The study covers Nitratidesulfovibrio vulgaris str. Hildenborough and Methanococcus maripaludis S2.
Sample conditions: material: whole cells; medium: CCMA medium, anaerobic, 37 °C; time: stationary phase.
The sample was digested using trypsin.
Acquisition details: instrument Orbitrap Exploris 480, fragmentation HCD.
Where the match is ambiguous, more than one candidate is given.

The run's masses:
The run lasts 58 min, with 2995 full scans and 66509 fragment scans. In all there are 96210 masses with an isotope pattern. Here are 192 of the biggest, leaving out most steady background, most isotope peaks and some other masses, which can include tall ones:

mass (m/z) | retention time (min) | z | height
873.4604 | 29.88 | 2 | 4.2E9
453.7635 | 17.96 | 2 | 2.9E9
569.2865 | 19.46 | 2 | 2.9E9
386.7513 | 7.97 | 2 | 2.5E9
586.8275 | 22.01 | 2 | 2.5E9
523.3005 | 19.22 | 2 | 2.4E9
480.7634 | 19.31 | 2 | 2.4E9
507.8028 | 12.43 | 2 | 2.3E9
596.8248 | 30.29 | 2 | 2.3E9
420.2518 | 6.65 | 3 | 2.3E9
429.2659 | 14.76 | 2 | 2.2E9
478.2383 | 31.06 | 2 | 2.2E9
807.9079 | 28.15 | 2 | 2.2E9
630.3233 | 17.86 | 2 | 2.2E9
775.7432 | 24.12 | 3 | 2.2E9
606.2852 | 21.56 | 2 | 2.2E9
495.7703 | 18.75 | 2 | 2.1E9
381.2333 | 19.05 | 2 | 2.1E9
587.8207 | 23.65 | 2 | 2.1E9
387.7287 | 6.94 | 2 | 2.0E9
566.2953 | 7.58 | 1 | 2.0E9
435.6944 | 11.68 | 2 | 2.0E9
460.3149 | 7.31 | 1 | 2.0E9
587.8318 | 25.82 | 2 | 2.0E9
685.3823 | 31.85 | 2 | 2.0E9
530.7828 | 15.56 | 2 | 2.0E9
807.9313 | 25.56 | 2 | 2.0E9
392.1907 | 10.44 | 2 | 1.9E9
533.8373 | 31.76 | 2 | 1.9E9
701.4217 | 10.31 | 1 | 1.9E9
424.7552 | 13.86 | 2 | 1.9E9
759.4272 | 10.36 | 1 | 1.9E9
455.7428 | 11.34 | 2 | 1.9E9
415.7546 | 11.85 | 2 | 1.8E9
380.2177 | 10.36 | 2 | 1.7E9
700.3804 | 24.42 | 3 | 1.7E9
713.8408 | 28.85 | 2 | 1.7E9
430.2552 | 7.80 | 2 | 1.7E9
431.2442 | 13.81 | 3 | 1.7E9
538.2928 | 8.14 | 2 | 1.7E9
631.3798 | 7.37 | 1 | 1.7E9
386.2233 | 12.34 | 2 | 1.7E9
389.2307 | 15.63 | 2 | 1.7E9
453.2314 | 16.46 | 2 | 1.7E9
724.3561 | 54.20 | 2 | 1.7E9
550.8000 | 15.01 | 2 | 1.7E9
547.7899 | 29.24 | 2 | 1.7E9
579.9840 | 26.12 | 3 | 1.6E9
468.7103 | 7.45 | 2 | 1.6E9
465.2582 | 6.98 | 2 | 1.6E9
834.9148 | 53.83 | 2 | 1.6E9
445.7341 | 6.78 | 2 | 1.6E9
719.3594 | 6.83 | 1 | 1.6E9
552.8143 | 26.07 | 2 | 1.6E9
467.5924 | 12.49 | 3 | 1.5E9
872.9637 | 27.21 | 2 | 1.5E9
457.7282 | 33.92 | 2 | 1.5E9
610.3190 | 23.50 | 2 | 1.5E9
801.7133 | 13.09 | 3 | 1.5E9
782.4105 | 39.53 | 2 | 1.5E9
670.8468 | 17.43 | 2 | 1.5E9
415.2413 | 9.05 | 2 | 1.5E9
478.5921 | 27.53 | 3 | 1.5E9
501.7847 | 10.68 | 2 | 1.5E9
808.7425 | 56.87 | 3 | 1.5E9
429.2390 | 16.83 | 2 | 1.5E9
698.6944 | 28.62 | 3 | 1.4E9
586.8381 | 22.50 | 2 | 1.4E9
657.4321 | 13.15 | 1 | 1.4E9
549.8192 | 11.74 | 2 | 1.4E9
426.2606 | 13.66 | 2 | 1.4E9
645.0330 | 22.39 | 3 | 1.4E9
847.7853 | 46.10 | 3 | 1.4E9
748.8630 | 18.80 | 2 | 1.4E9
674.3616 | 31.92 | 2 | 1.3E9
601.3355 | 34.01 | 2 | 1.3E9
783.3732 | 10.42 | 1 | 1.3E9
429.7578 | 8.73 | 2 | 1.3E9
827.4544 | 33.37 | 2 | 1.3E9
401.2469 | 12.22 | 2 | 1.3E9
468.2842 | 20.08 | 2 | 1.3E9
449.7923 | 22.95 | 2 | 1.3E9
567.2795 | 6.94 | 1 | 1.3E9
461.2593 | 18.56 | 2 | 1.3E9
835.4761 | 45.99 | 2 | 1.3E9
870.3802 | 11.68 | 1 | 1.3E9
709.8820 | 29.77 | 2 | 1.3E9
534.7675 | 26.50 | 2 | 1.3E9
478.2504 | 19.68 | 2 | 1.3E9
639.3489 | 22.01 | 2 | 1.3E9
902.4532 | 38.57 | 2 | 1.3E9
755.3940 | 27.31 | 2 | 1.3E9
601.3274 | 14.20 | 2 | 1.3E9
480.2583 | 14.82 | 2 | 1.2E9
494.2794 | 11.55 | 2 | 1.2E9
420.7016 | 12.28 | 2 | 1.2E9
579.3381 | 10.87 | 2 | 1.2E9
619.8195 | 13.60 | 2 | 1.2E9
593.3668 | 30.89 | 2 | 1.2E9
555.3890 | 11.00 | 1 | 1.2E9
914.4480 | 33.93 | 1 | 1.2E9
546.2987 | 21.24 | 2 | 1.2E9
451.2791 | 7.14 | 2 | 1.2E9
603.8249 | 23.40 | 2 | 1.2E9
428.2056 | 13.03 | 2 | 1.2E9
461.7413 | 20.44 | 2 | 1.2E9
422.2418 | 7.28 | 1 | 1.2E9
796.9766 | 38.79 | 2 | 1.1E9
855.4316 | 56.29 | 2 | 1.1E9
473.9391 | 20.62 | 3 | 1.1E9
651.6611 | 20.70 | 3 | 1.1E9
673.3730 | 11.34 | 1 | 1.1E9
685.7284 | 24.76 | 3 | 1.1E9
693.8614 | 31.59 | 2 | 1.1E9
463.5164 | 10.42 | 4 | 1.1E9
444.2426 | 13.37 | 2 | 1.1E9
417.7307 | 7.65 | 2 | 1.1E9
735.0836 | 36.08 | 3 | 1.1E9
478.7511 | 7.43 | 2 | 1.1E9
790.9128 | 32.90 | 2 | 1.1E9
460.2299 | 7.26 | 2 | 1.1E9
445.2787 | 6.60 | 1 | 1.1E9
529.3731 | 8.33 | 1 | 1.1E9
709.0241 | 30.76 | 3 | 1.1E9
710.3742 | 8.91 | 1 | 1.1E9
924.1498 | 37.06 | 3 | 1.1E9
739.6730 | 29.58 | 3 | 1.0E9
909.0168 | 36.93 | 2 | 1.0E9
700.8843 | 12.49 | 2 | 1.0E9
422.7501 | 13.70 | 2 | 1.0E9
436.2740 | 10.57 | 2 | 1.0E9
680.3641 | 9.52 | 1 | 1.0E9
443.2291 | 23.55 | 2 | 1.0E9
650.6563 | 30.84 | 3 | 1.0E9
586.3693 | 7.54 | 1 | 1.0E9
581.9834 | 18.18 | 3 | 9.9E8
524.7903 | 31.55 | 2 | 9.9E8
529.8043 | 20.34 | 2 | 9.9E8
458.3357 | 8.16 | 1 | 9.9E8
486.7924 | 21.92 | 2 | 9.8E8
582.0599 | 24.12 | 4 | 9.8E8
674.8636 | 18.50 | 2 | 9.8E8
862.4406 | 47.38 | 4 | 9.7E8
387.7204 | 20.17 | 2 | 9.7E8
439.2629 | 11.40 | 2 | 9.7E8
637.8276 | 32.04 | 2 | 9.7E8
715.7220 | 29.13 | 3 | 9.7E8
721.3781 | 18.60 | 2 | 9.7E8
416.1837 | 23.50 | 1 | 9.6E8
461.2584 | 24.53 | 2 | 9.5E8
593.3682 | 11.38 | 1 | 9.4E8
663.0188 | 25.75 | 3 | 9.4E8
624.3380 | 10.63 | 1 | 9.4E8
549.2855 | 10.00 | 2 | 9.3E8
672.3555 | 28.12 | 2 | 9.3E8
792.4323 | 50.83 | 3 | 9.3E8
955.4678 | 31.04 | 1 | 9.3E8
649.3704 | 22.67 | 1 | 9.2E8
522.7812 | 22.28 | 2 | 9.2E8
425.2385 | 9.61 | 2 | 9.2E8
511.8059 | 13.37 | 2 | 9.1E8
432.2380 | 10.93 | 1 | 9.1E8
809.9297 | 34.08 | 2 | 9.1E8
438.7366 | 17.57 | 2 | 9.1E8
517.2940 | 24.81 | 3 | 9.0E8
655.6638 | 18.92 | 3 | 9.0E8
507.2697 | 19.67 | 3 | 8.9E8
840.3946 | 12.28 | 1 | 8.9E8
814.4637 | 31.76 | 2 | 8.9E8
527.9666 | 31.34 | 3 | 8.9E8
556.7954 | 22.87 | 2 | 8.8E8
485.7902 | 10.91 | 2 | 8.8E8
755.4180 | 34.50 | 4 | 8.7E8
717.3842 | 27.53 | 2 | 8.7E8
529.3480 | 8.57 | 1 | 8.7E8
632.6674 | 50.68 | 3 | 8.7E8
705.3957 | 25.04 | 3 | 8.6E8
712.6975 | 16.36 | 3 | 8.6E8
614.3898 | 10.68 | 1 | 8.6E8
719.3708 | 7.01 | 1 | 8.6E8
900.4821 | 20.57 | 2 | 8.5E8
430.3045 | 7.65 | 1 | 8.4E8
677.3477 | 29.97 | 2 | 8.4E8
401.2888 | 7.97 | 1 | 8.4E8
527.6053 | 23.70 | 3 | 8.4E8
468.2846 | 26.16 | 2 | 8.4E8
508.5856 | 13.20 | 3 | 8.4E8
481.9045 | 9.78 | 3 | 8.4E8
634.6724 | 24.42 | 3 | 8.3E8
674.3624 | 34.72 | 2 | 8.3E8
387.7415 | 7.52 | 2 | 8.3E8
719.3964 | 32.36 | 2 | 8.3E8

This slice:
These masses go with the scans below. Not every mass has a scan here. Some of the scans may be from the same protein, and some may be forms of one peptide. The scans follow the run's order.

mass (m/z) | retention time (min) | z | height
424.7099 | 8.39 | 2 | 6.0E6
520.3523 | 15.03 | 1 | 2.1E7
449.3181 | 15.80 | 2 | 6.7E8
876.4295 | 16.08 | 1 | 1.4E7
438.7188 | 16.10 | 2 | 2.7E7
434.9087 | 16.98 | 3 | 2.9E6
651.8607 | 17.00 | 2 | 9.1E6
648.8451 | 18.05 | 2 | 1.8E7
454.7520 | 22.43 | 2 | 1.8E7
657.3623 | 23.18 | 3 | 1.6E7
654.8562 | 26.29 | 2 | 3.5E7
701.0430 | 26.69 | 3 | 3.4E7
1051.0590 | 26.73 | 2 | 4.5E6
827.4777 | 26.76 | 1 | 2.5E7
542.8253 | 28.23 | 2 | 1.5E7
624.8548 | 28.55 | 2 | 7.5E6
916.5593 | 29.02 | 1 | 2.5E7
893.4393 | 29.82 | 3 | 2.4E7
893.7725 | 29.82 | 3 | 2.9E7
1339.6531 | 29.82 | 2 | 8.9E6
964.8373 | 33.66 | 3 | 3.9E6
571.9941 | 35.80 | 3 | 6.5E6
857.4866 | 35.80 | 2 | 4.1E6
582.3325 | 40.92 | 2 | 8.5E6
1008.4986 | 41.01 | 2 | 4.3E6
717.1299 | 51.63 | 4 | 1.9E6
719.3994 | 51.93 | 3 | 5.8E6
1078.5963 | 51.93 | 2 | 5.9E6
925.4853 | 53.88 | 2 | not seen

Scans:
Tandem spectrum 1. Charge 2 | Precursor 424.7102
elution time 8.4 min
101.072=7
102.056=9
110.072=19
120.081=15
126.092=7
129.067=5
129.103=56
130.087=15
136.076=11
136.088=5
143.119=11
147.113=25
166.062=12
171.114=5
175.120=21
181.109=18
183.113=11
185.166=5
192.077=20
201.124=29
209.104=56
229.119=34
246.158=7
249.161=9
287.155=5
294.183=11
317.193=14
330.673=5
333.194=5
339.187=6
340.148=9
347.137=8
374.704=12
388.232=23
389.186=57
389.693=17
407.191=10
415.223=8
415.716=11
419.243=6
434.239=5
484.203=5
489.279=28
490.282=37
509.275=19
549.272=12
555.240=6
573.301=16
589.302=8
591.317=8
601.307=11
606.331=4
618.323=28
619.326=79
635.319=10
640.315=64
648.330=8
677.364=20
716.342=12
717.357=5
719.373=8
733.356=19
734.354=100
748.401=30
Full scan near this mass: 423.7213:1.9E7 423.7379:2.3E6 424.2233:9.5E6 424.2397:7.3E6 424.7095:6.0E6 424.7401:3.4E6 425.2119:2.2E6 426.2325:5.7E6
Call: AHMSQFK
Conf.: 0.99
From: L-lactate permease (DVU_3026, Q726T0, Nitratidesulfovibrio vulgaris)
Assignments:
mz,ion
147.113,y1 +K
294.183,y2 +F
509.275,y4 +SQ
640.315,y5 +M
209.104,b2 +AH
340.148,b3 +M
555.240,b5 +SQ
129.103,y1-H2O
130.087,y1-NH3
181.109,a2
347.137,int. MSQ
484.203,int. HMSQ
101.072,immonium Q
110.072,immonium H
120.081,immonium F
Further peaks fit a co-eluting peptide: VAKDTWK, 2+, precursor 424.24. Ions: b2 171.114, y2 333.194, y3 434.239, y4 549.272, y5 677.364, y6 748.401

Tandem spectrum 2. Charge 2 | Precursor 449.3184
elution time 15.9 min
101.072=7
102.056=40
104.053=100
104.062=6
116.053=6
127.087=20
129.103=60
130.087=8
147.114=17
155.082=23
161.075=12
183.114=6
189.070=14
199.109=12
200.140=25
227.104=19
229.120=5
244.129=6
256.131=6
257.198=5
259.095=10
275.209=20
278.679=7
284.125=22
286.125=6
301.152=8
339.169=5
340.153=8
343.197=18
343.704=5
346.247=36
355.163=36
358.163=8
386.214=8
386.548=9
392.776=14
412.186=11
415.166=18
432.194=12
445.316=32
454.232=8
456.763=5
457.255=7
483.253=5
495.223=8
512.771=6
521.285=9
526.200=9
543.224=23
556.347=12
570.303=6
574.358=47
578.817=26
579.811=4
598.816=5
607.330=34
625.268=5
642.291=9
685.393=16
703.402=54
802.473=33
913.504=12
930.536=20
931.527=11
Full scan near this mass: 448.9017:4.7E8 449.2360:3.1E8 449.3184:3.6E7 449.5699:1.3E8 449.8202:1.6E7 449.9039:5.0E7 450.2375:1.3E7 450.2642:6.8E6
Call: no peptide assigned
Several fragments fit a peptide of similar m/z: MGPEQVEEVAKK, 3+, precursor 448.90. Ions: y1 147.114, b2 189.070, y2 275.209, y3 346.247, b4 415.166, y4 445.316, b5 543.224, y5 574.358, b6 642.291, y6 703.402

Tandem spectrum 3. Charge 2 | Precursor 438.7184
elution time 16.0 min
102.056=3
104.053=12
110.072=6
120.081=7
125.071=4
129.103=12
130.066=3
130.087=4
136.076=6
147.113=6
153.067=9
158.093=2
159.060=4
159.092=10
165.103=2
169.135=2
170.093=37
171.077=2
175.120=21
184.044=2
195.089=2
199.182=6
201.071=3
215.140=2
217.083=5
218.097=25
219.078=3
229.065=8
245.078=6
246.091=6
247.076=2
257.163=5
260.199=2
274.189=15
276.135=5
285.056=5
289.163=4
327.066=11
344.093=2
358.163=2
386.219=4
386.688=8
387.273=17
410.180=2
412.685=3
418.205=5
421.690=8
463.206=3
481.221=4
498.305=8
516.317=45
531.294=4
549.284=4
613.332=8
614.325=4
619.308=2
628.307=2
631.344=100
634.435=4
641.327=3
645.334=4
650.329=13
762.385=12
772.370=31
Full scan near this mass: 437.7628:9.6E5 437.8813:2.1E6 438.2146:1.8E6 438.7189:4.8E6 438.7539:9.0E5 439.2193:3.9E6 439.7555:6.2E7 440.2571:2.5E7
Call: NMDEIVR
Conf.: 0.99
From: Peroxiredoxin (MMP1174, Q6LY19, Methanococcus maripaludis)
Assignments:
mz,ion
175.120,y1 +R
274.189,y2 +V
387.273,y3 +I
516.317,y4 +E
631.344,y5 +D
762.385,y6 +M
246.091,b2 +NM
158.093,y1-NH3
257.163,y2-NH3
498.305,y4-H2O
613.332,y5-H2O
229.065,b2-NH3
344.093,b3-NH3
218.097,a2
217.083,int. DE-CO
245.078,int. DE
247.076,int. MD
358.163,int. DEI
102.056,immonium E
104.053,immonium M
Further peaks fit a co-eluting peptide: HGQSAWNLENR, 3+, precursor 437.88. Ions: b2 195.089, y2 289.163, b4 410.180, y3 418.205, b5 481.221, y4 531.294, y5 645.334

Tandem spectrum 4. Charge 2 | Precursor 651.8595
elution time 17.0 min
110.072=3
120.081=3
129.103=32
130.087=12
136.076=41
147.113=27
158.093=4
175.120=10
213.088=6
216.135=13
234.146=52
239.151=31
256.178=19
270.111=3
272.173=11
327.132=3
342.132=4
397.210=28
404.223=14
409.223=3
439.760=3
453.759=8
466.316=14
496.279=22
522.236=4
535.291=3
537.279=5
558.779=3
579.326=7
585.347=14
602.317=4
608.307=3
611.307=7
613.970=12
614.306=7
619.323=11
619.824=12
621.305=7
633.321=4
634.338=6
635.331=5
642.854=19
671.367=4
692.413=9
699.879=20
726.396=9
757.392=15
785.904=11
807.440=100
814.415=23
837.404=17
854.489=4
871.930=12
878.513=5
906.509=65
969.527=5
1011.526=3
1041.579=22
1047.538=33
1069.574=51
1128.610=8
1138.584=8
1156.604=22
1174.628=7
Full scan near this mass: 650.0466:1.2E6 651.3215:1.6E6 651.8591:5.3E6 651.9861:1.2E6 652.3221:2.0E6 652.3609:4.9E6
Call: VRPLPEDVYSK
Conf.: 0.99
From: Conserved hypothetical archaeal protein (MMP1568, Q6LWY6, Methanococcus maripaludis)
Assignments:
mz,ion
147.113,y1 +K
234.146,y2 +S
397.210,y3 +Y
496.279,y4 +V
611.307,y5 +D
837.404,y7 +PE
1047.538,y9 +PL
256.178,b2 +VR
466.316,b4 +PL
692.413,b6 +PE
807.440,b7 +D
404.223,b7++
906.509,b8 +V
453.759,b8++
1069.574,b9 +Y
535.291,b9++
1156.604,b10 +S
129.103,y1-H2O
130.087,y1-NH3
216.135,y2-H2O
239.151,b2-NH3
1138.584,b10-H2O
878.513,a8
1041.579,a9
1128.610,a10
642.854,precursor-H2O++
342.132,int. PED
136.076,immonium Y
Further peaks fit a co-eluting peptide: NAM[+15.9949]DKFAVAYR, 2+, precursor 651.32. Ions: y1 175.120, y3 409.223, y5 579.326, y6 726.396, y7 854.489

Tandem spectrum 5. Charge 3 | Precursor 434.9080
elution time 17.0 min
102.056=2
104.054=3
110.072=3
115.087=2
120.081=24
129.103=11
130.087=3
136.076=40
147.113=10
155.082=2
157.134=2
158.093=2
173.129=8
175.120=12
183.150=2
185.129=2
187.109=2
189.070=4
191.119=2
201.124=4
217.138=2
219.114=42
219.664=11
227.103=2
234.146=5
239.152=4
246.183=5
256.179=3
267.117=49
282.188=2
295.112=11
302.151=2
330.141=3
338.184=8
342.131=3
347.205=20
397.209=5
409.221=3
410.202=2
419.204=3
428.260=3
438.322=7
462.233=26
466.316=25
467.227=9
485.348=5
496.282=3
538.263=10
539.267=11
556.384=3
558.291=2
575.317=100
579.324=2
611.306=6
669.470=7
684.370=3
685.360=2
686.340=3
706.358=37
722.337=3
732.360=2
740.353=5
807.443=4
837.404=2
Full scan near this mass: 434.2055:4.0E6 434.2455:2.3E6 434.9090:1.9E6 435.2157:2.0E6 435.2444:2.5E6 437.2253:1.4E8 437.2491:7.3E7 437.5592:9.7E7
The same neutral mass as scan 4, at another charge and at about the same time. Recurring here: scan 4's b4, b7, y1, y2, y3, y4, y5 and y7.
Call: VRPLPEDVYSK
Conf.: 0.99
From: Conserved hypothetical archaeal protein (MMP1568, Q6LWY6, Methanococcus maripaludis)
Assignments:
mz,ion
147.113,y1 +K
234.146,y2 +S
397.209,y3 +Y
496.282,y4 +V
611.306,y5 +D
740.353,y6 +E
837.404,y7 +P
419.204,y7++
256.179,b2 +VR
466.316,b4 +PL
282.188,b5++ +P
807.443,b7 +ED
129.103,y1-H2O
130.087,y1-NH3
722.337,y6-H2O
410.202,y7-H2O++
239.152,b2-NH3
438.322,a4
342.131,int. PED
102.056,immonium E
136.076,immonium Y
Further peaks fit a co-eluting peptide: YMLDATR, 2+, precursor 435.22. Ions: y1 175.120, b2 295.112, y3 347.205, y4 462.233, y5 575.317, y6 706.358

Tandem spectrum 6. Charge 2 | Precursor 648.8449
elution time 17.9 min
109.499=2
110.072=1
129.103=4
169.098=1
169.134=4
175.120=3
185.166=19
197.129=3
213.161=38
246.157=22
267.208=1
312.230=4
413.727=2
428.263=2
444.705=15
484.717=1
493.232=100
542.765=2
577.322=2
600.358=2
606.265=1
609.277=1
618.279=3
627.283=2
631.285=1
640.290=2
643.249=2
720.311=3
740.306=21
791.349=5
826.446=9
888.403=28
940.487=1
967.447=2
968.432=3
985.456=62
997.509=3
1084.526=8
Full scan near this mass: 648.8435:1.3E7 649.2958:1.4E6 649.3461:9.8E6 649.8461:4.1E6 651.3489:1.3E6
Call: VIVPPANNMDAR
Conf.: 0.99
From: Peroxiredoxin (MMP1174, Q6LY19, Methanococcus maripaludis)
Assignments:
mz,ion
175.120,y1 +R
246.157,y2 +A
606.265,y5 +NMD
720.311,y6 +N
791.349,y7 +A
888.403,y8 +P
444.705,y8++
985.456,y9 +P
493.232,y9++
1084.526,y10 +V
542.765,y10++
213.161,b2 +VI
312.230,b3 +V
967.447,y9-H2O
968.432,y9-NH3
484.717,y9-NH3++
185.166,a2
169.098,int. PA
169.134,int. VP-CO
197.129,int. VP
643.249,int. PANNMD

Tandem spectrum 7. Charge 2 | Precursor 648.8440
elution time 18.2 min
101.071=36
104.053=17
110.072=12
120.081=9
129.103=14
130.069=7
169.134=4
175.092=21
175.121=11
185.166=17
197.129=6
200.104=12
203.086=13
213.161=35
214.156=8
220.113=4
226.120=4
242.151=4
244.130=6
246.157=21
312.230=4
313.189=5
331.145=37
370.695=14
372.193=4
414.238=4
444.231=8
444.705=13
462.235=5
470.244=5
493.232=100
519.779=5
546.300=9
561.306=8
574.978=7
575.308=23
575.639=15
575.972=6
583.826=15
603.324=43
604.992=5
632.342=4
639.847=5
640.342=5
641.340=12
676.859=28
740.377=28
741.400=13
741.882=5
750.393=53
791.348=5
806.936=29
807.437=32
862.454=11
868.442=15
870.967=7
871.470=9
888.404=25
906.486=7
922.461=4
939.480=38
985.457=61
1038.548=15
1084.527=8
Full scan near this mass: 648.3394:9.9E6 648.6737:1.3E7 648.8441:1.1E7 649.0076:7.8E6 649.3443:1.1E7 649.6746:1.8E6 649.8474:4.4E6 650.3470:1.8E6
Same precursor as scan 6 and at about the same time. The peaks in common include scan 6's y1, y2, y7, y8, y8++, y9, y9++ and y10.
Call: VIVPPANNMDAR
Conf.: 0.99
From: Peroxiredoxin (MMP1174, Q6LY19, Methanococcus maripaludis)
Assignments:
mz,ion
175.121,y1 +R
246.157,y2 +A
791.348,y7
888.404,y8 +P
444.705,y8++
985.457,y9 +P
493.232,y9++
1084.527,y10 +V
213.161,b2 +VI
312.230,b3 +V
185.166,a2
104.053,immonium M
Further peaks fit a co-eluting peptide: MAQLFADKVAQHGGSVQR, 3+, precursor 648.34. Ions: b2 203.086, b3 331.145, b4 444.231, y5 546.300, y6 603.324, y8 868.442, y9 939.480, y10 1038.548

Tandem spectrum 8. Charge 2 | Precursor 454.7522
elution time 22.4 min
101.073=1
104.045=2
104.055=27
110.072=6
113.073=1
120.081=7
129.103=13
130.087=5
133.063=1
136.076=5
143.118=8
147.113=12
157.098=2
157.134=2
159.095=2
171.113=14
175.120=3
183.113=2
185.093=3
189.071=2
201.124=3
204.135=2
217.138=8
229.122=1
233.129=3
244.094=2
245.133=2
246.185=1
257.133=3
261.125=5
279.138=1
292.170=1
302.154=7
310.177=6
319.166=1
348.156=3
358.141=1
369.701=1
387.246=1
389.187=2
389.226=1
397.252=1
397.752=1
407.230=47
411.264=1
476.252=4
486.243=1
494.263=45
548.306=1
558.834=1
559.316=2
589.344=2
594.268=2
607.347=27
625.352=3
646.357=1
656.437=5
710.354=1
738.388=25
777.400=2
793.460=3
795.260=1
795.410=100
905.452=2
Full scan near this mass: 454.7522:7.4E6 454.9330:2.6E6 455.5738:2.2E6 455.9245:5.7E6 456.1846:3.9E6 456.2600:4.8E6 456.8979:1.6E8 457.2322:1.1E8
Call: LGMISPYK
Conf.: 0.99
From: Peroxiredoxin (MMP1174, Q6LY19, Methanococcus maripaludis)
Assignments:
mz,ion
147.113,y1 +K
310.177,y2 +Y
407.230,y3 +P
494.263,y4 +S
607.347,y5 +I
738.388,y6 +M
369.701,y6++
795.410,y7 +G
171.113,b2 +LG
302.154,b3 +M
129.103,y1-H2O
130.087,y1-NH3
476.252,y4-H2O
777.400,y7-H2O
143.118,a2
157.098,int. SP-CO
183.113,int. IS-H2O
185.093,int. SP
189.071,int. GM
201.124,int. IS
217.138,int. MI-CO
233.129,int. PY-CO
245.133,int. MI
261.125,int. PY
348.156,int. SPY
389.187,int. GMIS
104.055,immonium M
136.076,immonium Y

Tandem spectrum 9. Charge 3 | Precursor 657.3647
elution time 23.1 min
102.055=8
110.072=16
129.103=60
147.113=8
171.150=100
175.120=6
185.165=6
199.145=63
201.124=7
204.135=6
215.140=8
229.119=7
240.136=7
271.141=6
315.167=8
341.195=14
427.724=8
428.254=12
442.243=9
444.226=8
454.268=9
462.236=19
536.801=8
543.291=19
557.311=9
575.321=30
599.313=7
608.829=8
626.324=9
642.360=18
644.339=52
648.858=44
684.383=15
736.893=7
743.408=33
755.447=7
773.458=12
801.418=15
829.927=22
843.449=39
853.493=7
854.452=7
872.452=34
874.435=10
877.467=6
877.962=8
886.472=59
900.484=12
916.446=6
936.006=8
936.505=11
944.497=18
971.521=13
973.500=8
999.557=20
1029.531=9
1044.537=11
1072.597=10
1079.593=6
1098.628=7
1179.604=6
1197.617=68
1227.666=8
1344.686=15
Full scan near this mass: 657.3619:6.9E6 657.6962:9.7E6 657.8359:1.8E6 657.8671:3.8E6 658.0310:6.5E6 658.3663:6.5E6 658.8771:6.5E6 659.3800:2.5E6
Call: VVIGEKFPEVEVTTTHGK
Conf.: 0.99
From: Peroxiredoxin (MMP1174, Q6LY19, Methanococcus maripaludis)
Assignments:
mz,ion
147.113,y1 +K
204.135,y2 +G
341.195,y3 +H
442.243,y4 +T
543.291,y5 +T
644.339,y6 +T
743.408,y7 +V
872.452,y8 +E
971.521,y9 +V
1197.617,y11 +PE
599.313,y11++
1344.686,y12 +F
736.893,y13++ +K
801.418,y14++ +E
829.927,y15++ +G
886.472,y16++ +I
936.006,y17++ +V
199.145,b2 +VV
773.458,b7
999.557,b9 +PE
1098.628,b10 +V
1227.666,b11 +E
129.103,y1-H2O
626.324,y6-H2O
427.724,y8-H2O++
1179.604,y11-H2O
877.467,y16-H2O++
877.962,y16-NH3++
755.447,b7-H2O
853.493,b8-NH3
171.150,a2
201.124,int. VT
229.119,int. EV
315.167,int. GEK
428.254,int. IGEK
462.236,int. GEKF
102.055,immonium E
110.072,immonium H
936.505,y17++ 13C

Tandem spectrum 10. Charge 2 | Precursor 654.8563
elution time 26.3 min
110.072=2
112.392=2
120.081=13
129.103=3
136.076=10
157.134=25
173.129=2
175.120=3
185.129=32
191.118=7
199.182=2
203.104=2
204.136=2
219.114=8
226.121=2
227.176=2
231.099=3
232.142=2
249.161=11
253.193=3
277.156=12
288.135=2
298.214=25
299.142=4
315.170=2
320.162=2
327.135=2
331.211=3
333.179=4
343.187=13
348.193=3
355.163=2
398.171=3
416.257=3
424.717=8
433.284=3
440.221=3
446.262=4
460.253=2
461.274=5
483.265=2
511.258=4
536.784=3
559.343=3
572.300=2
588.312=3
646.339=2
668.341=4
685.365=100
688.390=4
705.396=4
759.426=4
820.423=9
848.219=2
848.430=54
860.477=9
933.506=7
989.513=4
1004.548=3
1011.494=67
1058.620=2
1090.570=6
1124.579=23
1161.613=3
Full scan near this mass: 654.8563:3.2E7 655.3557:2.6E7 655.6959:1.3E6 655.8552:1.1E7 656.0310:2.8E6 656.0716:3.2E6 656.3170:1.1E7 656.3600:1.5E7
Call: AIIYYPQEVGR
Conf.: 0.99
From: Peroxiredoxin (MMP1174, Q6LY19, Methanococcus maripaludis)
Assignments:
mz,ion
175.120,y1 +R
232.142,y2 +G
331.211,y3 +V
460.253,y4 +E
588.312,y5 +Q
685.365,y6 +P
343.187,y6++
848.430,y7 +Y
424.717,y7++
1011.494,y8 +Y
1124.579,y9 +I
185.129,b2 +AI
298.214,b3 +I
461.274,b4 +Y
668.341,y6-NH3
157.134,a2
433.284,a4
646.339,precursor-NH3++
199.182,int. II-CO
226.121,int. PQ
227.176,int. II
249.161,int. IY-CO
277.156,int. IY
299.142,int. YY-CO
327.135,int. YY
355.163,int. PQE
440.221,int. IYY
136.076,immonium Y

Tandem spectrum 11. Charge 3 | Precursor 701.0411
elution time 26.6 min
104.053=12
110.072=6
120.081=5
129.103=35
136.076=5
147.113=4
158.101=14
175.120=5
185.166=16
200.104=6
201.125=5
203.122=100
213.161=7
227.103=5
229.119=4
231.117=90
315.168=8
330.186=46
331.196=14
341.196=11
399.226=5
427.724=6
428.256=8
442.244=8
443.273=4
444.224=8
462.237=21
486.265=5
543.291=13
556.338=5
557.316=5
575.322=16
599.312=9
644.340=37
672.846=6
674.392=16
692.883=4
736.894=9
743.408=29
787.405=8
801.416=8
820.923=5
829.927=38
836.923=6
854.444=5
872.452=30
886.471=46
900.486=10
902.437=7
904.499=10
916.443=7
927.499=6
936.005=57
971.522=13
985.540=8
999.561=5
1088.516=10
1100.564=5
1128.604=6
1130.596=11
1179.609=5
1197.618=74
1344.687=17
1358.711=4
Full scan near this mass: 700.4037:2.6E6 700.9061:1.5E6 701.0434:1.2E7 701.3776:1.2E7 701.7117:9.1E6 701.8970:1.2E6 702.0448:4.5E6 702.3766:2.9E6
Compared with scan 9, this peptide measures about 131.03 Da heavier. The peaks in common include scan 9's y11, y11++, y12, y13++, y14++, y15++, y16++ and y17++. Moved by the same mass: scan 9's b7 to 904.499 (b8 here), b9 to 1130.596 (b10 here), b11 to 1358.711 (b12 here).
Call: MVVIGEKFPEVEVTTTHGK
Conf.: 0.99
From: Peroxiredoxin (MMP1174, Q6LY19, Methanococcus maripaludis)
Assignments:
mz,ion
147.113,y1 +K
341.196,y3 +HG
442.244,y4 +T
543.291,y5 +T
644.340,y6 +T
743.408,y7 +V
872.452,y8 +E
971.522,y9 +V
486.265,y9++
1100.564,y10 +E
1197.618,y11 +P
599.312,y11++
1344.687,y12 +F
672.846,y12++
736.894,y13++ +K
801.416,y14++ +E
829.927,y15++ +G
886.471,y16++ +I
936.005,y17++ +V
985.540,y18++ +V
231.117,b2 +MV
330.186,b3 +V
443.273,b4 +I
904.499,b8
1130.596,b10 +PE
1358.711,b12 +VE
129.103,y1-H2O
854.444,y8-H2O
427.724,y8-H2O++
1179.609,y11-H2O
820.923,y15-H2O++
927.499,y17-NH3++
203.122,a2
185.166,int. VI-CO
201.125,int. VT
213.161,int. VI
227.103,int. PE
229.119,int. EV
315.168,int. GEK
399.226,int. VIGE
428.256,int. IGEK
462.237,int. GEKF
104.053,immonium M
110.072,immonium H
120.081,immonium F

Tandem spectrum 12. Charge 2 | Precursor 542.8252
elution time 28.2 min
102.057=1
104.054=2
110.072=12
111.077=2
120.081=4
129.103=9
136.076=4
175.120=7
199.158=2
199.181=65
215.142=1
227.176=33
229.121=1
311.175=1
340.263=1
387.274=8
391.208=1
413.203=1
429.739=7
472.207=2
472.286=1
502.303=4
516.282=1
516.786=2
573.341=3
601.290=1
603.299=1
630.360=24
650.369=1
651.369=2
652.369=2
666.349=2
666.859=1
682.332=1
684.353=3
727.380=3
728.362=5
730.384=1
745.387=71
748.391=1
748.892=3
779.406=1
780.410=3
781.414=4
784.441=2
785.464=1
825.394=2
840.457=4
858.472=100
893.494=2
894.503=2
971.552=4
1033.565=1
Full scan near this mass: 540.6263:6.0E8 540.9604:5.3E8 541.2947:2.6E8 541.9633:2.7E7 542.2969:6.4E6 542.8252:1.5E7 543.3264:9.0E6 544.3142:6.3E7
Call: ILVEGVK[+42.0106]ER
Conf.: 0.65
Other contenders: none of these, probability 0.35
From: Conserved hypothetical archaeal protein (MMP1568, Q6LWY6, Methanococcus maripaludis), if the peptide is right
Assignments:
mz,ion
175.120,y1 +R
573.341,y4 +VK[+42.0106]E
630.360,y5 +G
858.472,y7 +VE
429.739,y7++
971.552,y8 +L
227.176,b2 +IL
840.457,y7-H2O
893.494,b8-NH3
199.181,a2
229.121,int. VE
102.057,immonium E

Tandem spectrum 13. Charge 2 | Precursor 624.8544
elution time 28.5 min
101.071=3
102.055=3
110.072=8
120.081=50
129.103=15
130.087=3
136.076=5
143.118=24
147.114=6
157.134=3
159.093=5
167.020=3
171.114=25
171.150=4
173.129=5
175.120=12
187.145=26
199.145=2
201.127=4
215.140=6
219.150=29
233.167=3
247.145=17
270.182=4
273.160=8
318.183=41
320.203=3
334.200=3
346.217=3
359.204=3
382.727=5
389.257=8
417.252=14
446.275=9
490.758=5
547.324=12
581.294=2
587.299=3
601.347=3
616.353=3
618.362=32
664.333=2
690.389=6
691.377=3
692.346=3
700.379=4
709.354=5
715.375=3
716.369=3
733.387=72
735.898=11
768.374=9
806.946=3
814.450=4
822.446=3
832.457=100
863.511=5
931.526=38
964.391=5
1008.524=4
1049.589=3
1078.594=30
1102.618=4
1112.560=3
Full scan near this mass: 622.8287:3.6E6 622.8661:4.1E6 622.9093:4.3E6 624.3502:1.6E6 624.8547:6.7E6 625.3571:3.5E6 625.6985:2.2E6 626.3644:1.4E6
Call: AVFVVDATGTIR
Conf.: 0.99
From: Peroxiredoxin (MMP1174, Q6LY19, Methanococcus maripaludis)
Assignments:
mz,ion
175.120,y1 +R
389.257,y3 +TI
446.275,y4 +G
547.324,y5 +T
618.362,y6 +A
733.387,y7 +D
832.457,y8 +V
931.526,y9 +V
1078.594,y10 +F
171.114,b2 +AV
318.183,b3 +F
417.252,b4 +V
715.375,y7-H2O
814.450,y8-H2O
143.118,a2
171.150,int. VV-CO
187.145,int. TI-CO
199.145,int. VV
215.140,int. TI
219.150,int. VF-CO
247.145,int. VF
120.081,immonium F

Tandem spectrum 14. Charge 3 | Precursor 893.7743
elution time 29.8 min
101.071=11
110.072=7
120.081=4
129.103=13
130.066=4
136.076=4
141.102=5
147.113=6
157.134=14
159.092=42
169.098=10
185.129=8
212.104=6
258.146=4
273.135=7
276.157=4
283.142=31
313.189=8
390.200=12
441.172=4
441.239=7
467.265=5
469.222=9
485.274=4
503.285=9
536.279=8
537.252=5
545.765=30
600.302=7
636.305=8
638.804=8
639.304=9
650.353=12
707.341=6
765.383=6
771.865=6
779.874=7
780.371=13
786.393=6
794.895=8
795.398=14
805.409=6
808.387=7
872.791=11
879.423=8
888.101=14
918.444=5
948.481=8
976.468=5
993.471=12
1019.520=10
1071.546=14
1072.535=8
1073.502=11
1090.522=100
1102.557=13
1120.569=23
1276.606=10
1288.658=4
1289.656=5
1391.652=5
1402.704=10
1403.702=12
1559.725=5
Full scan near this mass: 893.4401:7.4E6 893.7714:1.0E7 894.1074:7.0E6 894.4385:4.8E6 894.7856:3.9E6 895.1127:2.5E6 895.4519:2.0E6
Call: ALQTADKGYATPANWPNNDFLNEK isolated at M+1
Conf.: 0.95
Other contenders: ALQTADKGYATPAN[+0.9840]WPNNDFLNEK, probability 0.05
From: Peroxiredoxin (MMP1174, Q6LY19, Methanococcus maripaludis)
Assignments (top candidate):
mz,ion
147.113,y1 +K
276.157,y2 +E
390.200,y3 +N
503.285,y4 +L
650.353,y5 +F
765.383,y6 +D
879.423,y7 +N
993.471,y8 +N
1090.522,y9 +P
545.765,y9++
1276.606,y10 +W
638.804,y10++
779.874,y13++ +PAN
185.129,b2 +AL
313.189,b3 +Q
485.274,b5 +TA
600.302,b6 +D
948.481,b9 +KGY
1019.520,b10 +A
1120.569,b11 +T
1288.658,b13 +PA
1402.704,b14 +N
794.895,b15++ +W
129.103,y1-H2O
258.146,y2-H2O
1073.502,y9-NH3
537.252,y9-NH3++
467.265,b5-H2O
1102.557,b11-H2O
157.134,a2
141.102,int. PA-CO
169.098,int. PA
212.104,int. PN
283.142,int. PAN
441.172,int. PNND
469.222,int. PANW
101.071,immonium Q
120.081,immonium F
136.076,immonium Y
159.092,immonium W
639.304,y10++ 13C
780.371,y13++ 13C
795.398,b15++ 13C
1289.656,b13 13C
1403.702,b14 13C

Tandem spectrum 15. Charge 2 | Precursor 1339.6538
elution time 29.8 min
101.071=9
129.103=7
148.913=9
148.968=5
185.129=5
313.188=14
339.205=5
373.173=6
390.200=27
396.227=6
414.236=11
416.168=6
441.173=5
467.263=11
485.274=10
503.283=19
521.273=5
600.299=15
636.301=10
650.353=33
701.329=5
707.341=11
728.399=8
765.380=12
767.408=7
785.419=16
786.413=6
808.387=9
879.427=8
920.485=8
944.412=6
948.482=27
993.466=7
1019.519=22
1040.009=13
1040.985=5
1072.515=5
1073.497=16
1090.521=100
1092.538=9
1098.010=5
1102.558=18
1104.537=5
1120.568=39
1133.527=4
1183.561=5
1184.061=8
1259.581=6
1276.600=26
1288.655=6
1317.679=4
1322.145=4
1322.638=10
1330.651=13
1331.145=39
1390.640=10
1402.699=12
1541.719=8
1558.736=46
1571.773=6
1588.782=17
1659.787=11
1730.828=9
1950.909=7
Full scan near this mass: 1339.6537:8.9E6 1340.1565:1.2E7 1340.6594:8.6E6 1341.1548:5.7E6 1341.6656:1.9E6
Call: ALQTADKGYATPANWPNNDFLNEK
Conf.: 0.99
From: Peroxiredoxin (MMP1174, Q6LY19, Methanococcus maripaludis)
Assignments:
mz,ion
390.200,y3 +NEK
503.283,y4 +L
650.353,y5 +F
765.380,y6 +D
879.427,y7 +N
993.466,y8 +N
1090.521,y9 +P
1276.600,y10 +W
1390.640,y11 +N
1558.736,y13 +PA
1659.787,y14 +T
1730.828,y15 +A
1950.909,y17 +GY
1040.009,y18++ +K
1183.561,y21++ +TAD
185.129,b2 +AL
313.188,b3 +Q
414.236,b4 +T
485.274,b5 +A
600.299,b6 +D
728.399,b7 +K
785.419,b8 +G
948.482,b9 +Y
1019.519,b10 +A
1120.568,b11 +T
1288.655,b13 +PA
1402.699,b14 +N
1588.782,b15 +W
129.103,y1-H2O
373.173,y3-NH3
1072.515,y9-H2O
1073.497,y9-NH3
1259.581,y10-NH3
1541.719,y13-NH3
396.227,b4-H2O
467.263,b5-H2O
767.408,b8-H2O
1102.558,b11-H2O
920.485,a9
1330.651,precursor-H2O++
1331.145,precursor-NH3++
441.173,int. PNND
701.329,int. PNNDFL
101.071,immonium Q
1184.061,y21++ 13C

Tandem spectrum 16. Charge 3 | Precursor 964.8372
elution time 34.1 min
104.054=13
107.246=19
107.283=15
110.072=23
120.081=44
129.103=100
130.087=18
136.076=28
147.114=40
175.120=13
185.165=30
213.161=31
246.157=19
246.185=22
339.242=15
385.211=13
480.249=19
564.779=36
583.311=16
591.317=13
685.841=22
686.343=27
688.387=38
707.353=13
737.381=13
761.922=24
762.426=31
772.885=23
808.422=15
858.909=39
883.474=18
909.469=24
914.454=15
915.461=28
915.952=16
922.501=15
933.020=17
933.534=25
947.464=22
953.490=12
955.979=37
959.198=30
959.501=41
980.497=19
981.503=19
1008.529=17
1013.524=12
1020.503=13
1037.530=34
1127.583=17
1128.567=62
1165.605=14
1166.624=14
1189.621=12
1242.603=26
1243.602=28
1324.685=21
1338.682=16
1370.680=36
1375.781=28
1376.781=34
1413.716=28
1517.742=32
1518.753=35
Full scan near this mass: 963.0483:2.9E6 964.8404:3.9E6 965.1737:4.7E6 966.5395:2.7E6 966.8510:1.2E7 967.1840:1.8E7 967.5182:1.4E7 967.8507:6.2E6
Call: MGQALRNEIDLEFPLKQTAFNTEVK
Conf.: 0.90
From: Conserved hypothetical archaeal protein (MMP1568, Q6LWY6, Methanococcus maripaludis)
Assignments:
mz,ion
147.114,y1 +K
246.185,y2 +V
737.381,y6
808.422,y7 +A
909.469,y8 +T
1037.530,y9 +Q
1165.605,y10 +K
583.311,y10++
1375.781,y12 +PL
688.387,y12++
761.922,y13++ +F
1013.524,b9
1128.567,b10 +D
564.779,b10++
1370.680,b12 +LE
685.841,b12++
1517.742,b13 +F
129.103,y1-H2O
130.087,y1-NH3
1020.503,y9-NH3
339.242,int. PLK
104.054,immonium M
120.081,immonium F
686.343,b12++ 13C
762.426,y13++ 13C
1376.781,y12 13C
1518.753,b13 13C
Further peaks fit a co-eluting peptide: VLGDMGLDFGTKVDGFEK, 2+, precursor 964.48. Ions: b2 213.161, b4 385.211, y4 480.249, y10 1127.583, y11 1242.603

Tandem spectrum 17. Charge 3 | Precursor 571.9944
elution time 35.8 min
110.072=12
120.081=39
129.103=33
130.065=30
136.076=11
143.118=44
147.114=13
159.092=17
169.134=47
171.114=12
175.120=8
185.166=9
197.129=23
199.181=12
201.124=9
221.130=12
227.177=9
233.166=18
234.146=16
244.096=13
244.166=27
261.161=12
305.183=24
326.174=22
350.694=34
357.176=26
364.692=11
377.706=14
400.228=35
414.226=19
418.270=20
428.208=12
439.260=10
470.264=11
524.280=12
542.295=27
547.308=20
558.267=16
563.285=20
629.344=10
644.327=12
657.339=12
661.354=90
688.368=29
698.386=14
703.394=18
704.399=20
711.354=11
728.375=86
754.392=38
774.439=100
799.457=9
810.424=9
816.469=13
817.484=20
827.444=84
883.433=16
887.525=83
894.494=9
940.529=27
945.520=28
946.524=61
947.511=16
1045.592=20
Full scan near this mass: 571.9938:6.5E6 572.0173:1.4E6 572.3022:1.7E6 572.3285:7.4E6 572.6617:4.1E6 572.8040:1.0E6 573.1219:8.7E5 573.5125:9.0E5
Call: GIDKQWVILNELASK
Conf.: 0.99
From: Conserved hypothetical archaeal protein (MMP1568, Q6LWY6, Methanococcus maripaludis)
Assignments:
mz,ion
147.114,y1 +K
234.146,y2 +S
305.183,y3 +A
418.270,y4 +L
547.308,y5 +E
661.354,y6 +N
774.439,y7 +L
887.525,y8 +I
171.114,b2 +GI
542.295,b5 +DKQ
728.375,b6 +W
364.692,b6++
827.444,b7 +V
414.226,b7++
940.529,b8 +I
129.103,y1-H2O
201.124,y4-NH3++
644.327,y6-NH3
524.280,b5-H2O
711.354,b6-NH3
810.424,b7-NH3
143.118,a2
199.181,int. IL-CO
227.177,int. IL
244.096,int. NE
357.176,int. LNE
470.264,int. ILNE
558.267,int. DKQW
159.092,immonium W

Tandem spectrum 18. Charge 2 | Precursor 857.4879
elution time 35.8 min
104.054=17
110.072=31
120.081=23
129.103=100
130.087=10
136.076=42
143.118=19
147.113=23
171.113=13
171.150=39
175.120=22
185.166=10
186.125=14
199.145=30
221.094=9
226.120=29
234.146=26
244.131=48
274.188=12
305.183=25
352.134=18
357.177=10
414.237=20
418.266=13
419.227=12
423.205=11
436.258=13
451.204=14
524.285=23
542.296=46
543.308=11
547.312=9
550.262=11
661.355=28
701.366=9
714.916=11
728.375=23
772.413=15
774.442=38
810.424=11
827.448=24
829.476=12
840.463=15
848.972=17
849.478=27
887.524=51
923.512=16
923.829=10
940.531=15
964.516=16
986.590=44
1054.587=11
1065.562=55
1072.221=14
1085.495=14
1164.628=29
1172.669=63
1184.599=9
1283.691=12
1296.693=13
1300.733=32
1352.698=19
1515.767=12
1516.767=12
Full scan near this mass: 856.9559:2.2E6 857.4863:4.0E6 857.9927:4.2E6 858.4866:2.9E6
The same neutral mass as scan 17, at another charge and at about the same time. Recurring here: scan 17's y1, y2, y3, y4, y5, y6, y7 and y8.
Call: GIDKQWVILNELASK
Conf.: 0.99
From: Conserved hypothetical archaeal protein (MMP1568, Q6LWY6, Methanococcus maripaludis)
Assignments:
mz,ion
147.113,y1 +K
234.146,y2 +S
305.183,y3 +A
418.266,y4 +L
547.312,y5 +E
661.355,y6 +N
774.442,y7 +L
887.524,y8 +I
986.590,y9 +V
1172.669,y10 +W
1300.733,y11 +Q
714.916,y12++ +K
171.113,b2 +GI
414.237,b4 +DK
542.296,b5 +Q
728.375,b6 +W
827.448,b7 +V
940.531,b8 +I
1296.693,b11 +LNE
129.103,y1-H2O
130.087,y1-NH3
524.285,b5-H2O
810.424,b7-NH3
923.512,b8-NH3
143.118,a2
848.972,precursor-NH3++
244.131,int. DK
357.177,int. LNE
849.478,precursor-NH3++ 13C
Further peaks fit a co-eluting peptide: VVYGMVTDTQALAAFK, 2+, precursor 857.45. Ions: b2 199.145, y4 436.258, y9 964.516, y10 1065.562, y11 1164.628, y13 1352.698, y14 1515.767

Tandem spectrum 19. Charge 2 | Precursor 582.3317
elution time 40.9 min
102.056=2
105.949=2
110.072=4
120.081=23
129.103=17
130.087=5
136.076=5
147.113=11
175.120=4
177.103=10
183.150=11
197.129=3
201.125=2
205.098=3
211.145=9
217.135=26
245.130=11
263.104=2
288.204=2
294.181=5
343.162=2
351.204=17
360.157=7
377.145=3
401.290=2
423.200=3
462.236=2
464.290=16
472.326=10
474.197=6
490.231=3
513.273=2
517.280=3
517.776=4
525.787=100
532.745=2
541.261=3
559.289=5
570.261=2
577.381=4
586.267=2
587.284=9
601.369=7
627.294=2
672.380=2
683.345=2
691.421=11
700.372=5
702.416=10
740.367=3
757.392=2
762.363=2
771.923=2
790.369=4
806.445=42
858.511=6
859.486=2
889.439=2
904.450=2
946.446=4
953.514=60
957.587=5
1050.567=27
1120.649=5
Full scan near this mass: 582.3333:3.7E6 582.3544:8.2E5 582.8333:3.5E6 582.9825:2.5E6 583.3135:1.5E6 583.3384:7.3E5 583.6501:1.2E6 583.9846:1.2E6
Call: IPFDNILGFK
Conf.: 0.99
From: L-lactate permease (DVU_3026, Q726T0, Nitratidesulfovibrio vulgaris)
Assignments:
mz,ion
147.113,y1 +K
294.181,y2 +F
351.204,y3 +G
464.290,y4 +L
691.421,y6 +NI
806.445,y7 +D
953.514,y8 +F
1050.567,y9 +P
525.787,y9++
211.145,b2 +IP
587.284,b5 +FDN
700.372,b6 +I
129.103,y1-H2O
130.087,y1-NH3
570.261,b5-NH3
683.345,b6-NH3
183.150,a2
559.289,a5
672.380,a6
217.135,int. PF-CO
245.130,int. PF
263.104,int. FD
343.162,int. DNI
360.157,int. PFD
377.145,int. FDN
120.081,immonium F
Further peaks fit a co-eluting peptide: GFDVAHYVGVTEAILR, 3+, precursor 582.98. Ions: y1 175.120, b2 205.098, y2 288.204, y3 401.290, y4 472.326, b5 490.231, y5 601.369, b6 627.294, y6 702.416, y8 858.511, b9 946.446, y10 1120.649

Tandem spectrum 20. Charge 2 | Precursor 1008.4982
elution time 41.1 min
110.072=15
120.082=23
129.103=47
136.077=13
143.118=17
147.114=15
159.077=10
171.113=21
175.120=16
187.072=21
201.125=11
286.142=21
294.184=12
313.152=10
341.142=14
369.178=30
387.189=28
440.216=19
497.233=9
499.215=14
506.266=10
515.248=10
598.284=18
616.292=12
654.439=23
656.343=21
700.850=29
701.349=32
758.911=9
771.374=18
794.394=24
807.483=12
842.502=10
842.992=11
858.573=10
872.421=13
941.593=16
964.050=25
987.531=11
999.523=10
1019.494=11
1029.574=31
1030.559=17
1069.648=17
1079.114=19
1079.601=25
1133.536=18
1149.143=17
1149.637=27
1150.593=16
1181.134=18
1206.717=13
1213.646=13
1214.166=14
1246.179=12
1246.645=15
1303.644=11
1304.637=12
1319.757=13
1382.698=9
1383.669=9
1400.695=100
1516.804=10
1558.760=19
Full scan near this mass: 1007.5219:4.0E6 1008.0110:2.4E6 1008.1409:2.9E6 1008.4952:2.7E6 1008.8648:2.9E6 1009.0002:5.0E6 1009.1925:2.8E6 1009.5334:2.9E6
Call: DAVTAGTPGLNFTDFGSFAK
Conf.: 0.99
From: L-lactate permease (DVU_3026, Q726T0, Nitratidesulfovibrio vulgaris)
Assignments:
mz,ion
147.114,y1 +K
656.343,y6
771.374,y7 +D
872.421,y8 +T
1019.494,y9 +F
1133.536,y10 +N
1303.644,y12 +GL
1400.695,y13 +P
700.850,y13++
1558.760,y15 +GT
187.072,b2 +DA
286.142,b3 +V
387.189,b4 +T
515.248,b6 +AG
616.292,b7 +T
129.103,y1-H2O
201.125,y2-NH3
1382.698,y13-H2O
1383.669,y13-NH3
369.178,b4-H2O
440.216,b5-H2O
497.233,b6-H2O
598.284,b7-H2O
159.077,a2
143.118,int. AV-CO
171.113,int. AV
313.152,int. GTPG
120.082,immonium F
701.349,y13++ 13C
1304.637,y12 13C

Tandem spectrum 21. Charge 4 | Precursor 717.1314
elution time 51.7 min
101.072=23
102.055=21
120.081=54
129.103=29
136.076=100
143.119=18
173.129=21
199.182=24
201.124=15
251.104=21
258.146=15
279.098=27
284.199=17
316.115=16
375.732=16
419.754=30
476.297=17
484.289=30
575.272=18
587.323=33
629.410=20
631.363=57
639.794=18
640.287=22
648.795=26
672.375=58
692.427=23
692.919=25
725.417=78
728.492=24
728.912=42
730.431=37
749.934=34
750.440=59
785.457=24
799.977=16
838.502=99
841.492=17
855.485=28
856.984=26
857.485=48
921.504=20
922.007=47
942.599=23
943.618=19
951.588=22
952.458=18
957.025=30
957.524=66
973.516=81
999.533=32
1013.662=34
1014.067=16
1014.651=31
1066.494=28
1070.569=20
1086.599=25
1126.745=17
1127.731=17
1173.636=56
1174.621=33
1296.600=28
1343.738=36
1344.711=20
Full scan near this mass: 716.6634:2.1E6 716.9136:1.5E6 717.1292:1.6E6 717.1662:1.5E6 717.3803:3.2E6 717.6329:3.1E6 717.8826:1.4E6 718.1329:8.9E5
Call: YDQFRELNTELIGLSIDQVFSHIK
Conf.: 0.99
From: Peroxiredoxin (MMP1174, Q6LY19, Methanococcus maripaludis)
Assignments:
mz,ion
484.289,y4
631.363,y5 +F
730.431,y6 +V
973.516,y8 +DQ
1086.599,y9 +I
1173.636,y10 +S
587.323,y10++
1343.738,y12 +GL
672.375,y12++
728.912,y13++ +I
785.457,y14++ +L
957.524,y17++ +NTE
1014.067,y18++ +L
279.098,b2 +YD
952.458,b7
1066.494,b8 +N
1296.600,b10 +TE
648.795,b10++
129.103,y1-H2O
575.272,b9-H2O++
639.794,b10-H2O++
640.287,b10-NH3++
251.104,a2
173.129,int. LS-CO
201.124,int. LS
258.146,int. GLS
284.199,int. LIG
101.072,immonium Q
102.055,immonium E
120.081,immonium F
136.076,immonium Y
Further peaks fit a co-eluting peptide: MQRPLVIIAEDVDGEALATLVVNKLR, 4+, precursor 716.66. Ions: y5 629.410, b6 725.417, b7 838.502, b8 951.588

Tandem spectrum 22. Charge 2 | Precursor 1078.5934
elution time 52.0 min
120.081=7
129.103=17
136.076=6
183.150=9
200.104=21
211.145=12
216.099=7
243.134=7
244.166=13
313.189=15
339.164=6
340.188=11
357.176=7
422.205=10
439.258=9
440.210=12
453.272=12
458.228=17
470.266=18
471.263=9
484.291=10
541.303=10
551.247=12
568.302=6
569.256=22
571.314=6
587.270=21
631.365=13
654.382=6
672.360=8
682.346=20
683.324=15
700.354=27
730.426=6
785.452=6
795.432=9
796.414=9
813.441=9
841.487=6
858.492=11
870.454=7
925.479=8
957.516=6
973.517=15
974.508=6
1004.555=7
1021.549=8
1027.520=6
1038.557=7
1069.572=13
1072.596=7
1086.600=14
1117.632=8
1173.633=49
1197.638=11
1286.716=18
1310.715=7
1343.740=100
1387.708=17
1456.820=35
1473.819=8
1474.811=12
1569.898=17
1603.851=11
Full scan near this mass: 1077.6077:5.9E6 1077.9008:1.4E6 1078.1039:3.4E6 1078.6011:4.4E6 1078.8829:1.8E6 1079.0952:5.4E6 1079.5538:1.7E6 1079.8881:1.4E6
Compared with scan 21, the neutral mass is about 709.32 Da lighter. The peaks in common include that scan's y5, y6, y8, y9, y10, y12, y14++ and y17++. Shifted by that mass: scan 21's b7 to 243.134 (b2 here), b8 to 357.176 (b3 here), b10 to 587.270 (b5 here).
Call: ELNTELIGLSIDQVFSHIK
Conf.: 0.99
From: Peroxiredoxin (MMP1174, Q6LY19, Methanococcus maripaludis)
Assignments:
mz,ion
484.291,y4
631.365,y5 +F
730.426,y6 +V
858.492,y7 +Q
973.517,y8 +D
1086.600,y9 +I
1173.633,y10 +S
1286.716,y11 +L
1343.740,y12 +G
1456.820,y13 +I
1569.898,y14 +L
785.452,y14++
957.516,y17++ +NTE
243.134,b2 +EL
357.176,b3 +N
458.228,b4 +T
587.270,b5 +E
700.354,b6 +L
813.441,b7 +I
870.454,b8 +G
129.103,y1-H2O
339.164,b3-H2O
440.210,b4-H2O
569.256,b5-H2O
682.346,b6-H2O
683.324,b6-NH3
795.432,b7-H2O
796.414,b7-NH3
672.360,a6
1069.572,precursor-H2O++
216.099,int. NT
120.081,immonium F
Further peaks fit a co-eluting peptide: IPLEVEGADILYSVIAPEPK, 2+, precursor 1077.10. Ions: b2 211.145, y2 244.166, b4 453.272, y4 470.266, y5 541.303, y6 654.382

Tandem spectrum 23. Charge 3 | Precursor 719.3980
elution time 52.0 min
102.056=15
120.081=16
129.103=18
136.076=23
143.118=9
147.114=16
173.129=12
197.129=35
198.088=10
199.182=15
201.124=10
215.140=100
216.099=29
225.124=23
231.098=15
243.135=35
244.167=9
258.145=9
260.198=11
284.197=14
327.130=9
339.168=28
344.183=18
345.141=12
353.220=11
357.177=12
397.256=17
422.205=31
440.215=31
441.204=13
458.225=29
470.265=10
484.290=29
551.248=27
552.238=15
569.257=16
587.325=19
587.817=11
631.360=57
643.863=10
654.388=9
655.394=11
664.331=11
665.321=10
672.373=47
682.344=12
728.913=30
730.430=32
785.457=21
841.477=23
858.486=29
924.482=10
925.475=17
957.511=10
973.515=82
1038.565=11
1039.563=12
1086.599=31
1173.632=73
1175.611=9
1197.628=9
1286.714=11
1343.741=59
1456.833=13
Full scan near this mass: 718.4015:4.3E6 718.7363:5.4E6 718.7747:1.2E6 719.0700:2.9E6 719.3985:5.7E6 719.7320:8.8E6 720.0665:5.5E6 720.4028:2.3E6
Same neutral mass as scan 22, in a different charge state and at about the same time. Recurring here: that scan's y7, y8, y9, y10, y11, y12, y13 and y14++.
Call: ELNTELIGLSIDQVFSHIK
Conf.: 0.99
From: Peroxiredoxin (MMP1174, Q6LY19, Methanococcus maripaludis)
Assignments:
mz,ion
147.114,y1 +K
260.198,y2 +I
397.256,y3 +H
484.290,y4 +S
631.360,y5 +F
730.430,y6 +V
858.486,y7 +Q
973.515,y8 +D
1086.599,y9 +I
1173.632,y10 +S
587.325,y10++
1286.714,y11 +L
643.863,y11++
1343.741,y12 +G
672.373,y12++
1456.833,y13 +I
728.913,y13++
785.457,y14++ +L
243.135,b2 +EL
357.177,b3 +N
458.225,b4 +T
129.103,y1-H2O
225.124,b2-H2O
339.168,b3-H2O
440.215,b4-H2O
441.204,b4-NH3
569.257,b5-H2O
682.344,b6-H2O
102.056,a1
215.140,a2
173.129,int. LS-CO
198.088,int. NT-H2O
201.124,int. LS
216.099,int. NT
231.098,int. TE
258.145,int. GLS
284.197,int. LIG
327.130,int. NTE-H2O
344.183,int. TEL
345.141,int. NTE
120.081,immonium F

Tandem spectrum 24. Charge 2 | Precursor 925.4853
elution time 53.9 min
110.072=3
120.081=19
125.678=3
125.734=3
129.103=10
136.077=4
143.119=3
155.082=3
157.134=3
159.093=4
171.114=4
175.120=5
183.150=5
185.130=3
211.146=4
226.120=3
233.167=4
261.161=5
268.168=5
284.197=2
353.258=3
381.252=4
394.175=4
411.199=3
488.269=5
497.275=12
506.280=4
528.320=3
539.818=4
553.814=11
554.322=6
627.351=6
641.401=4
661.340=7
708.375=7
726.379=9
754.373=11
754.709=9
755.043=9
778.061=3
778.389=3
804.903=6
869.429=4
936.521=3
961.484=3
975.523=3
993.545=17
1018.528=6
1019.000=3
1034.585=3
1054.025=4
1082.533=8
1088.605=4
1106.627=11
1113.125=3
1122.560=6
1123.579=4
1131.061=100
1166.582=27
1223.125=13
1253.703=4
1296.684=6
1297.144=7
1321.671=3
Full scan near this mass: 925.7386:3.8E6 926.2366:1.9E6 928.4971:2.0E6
Call: none found

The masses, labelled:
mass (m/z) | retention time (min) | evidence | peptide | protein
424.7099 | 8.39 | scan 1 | AHMSQFK | L-lactate permease (Q726T0)
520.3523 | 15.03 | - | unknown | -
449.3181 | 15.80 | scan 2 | unknown | -
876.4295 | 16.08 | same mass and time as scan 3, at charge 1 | NMDEIVR | MMP1174
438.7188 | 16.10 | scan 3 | NMDEIVR | MMP1174
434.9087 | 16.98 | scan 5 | VRPLPEDVYSK | Conserved hypothetical archaeal protein (Q6LWY6)
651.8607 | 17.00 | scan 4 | VRPLPEDVYSK | Conserved hypothetical archaeal protein (Q6LWY6)
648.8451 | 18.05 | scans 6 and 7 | VIVPPANNMDAR | MMP1174
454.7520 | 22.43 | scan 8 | LGMISPYK | MMP1174
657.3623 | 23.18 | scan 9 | VVIGEKFPEVEVTTTHGK | MMP1174
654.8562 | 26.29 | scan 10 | AIIYYPQEVGR | MMP1174
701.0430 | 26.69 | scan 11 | MVVIGEKFPEVEVTTTHGK | MMP1174
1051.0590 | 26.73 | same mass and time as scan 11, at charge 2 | MVVIGEKFPEVEVTTTHGK | MMP1174
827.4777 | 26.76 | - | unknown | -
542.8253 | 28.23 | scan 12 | ILVEGVK[+42.0106]ER (uncertain) | Conserved hypothetical archaeal protein (Q6LWY6), if the peptide is right
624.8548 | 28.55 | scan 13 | AVFVVDATGTIR | MMP1174
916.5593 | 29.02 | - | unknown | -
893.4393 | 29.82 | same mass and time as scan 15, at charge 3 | ALQTADKGYATPANWPNNDFLNEK | MMP1174
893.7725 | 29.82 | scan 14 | ALQTADKGYATPANWPNNDFLNEK isolated at M+1 | MMP1174
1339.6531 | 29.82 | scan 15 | ALQTADKGYATPANWPNNDFLNEK | MMP1174
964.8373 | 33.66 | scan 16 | MGQALRNEIDLEFPLKQTAFNTEVK | Conserved hypothetical archaeal protein (Q6LWY6)
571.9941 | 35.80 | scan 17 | GIDKQWVILNELASK | Conserved hypothetical archaeal protein (Q6LWY6)
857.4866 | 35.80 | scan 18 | GIDKQWVILNELASK | Conserved hypothetical archaeal protein (Q6LWY6)
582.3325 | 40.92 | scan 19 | IPFDNILGFK | L-lactate permease (Q726T0)
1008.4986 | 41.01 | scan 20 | DAVTAGTPGLNFTDFGSFAK | L-lactate permease (Q726T0)
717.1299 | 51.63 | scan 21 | YDQFRELNTELIGLSIDQVFSHIK | MMP1174
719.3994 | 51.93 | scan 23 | ELNTELIGLSIDQVFSHIK | MMP1174
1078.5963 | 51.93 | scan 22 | ELNTELIGLSIDQVFSHIK | MMP1174
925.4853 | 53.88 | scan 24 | unknown | -

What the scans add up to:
- Scans 1, 19 and 20: 3 peptides of L-lactate permease (DVU_3026, Q726T0, Nitratidesulfovibrio vulgaris). These scans cover residues 178-197, 318-324 and 355-364 of its 570 residues.
- Scans 3, 6, 7, 8, 9, 10, 11, 13, 14, 15, 21, 22 and 23: 10 peptides of Peroxiredoxin (MMP1174, Q6LY19, Methanococcus maripaludis). These scans cover residues 1-19, 57-80, 109-116, 123-152 and 156-191 of its 217 residues.
- Scans 4, 5, 16, 17 and 18: 3 peptides of Conserved hypothetical archaeal protein (MMP1568, Q6LWY6, Methanococcus maripaludis). These scans cover residues 6-20, 24-34 and 86-110 of its 177 residues. Scan 12 may belong here too.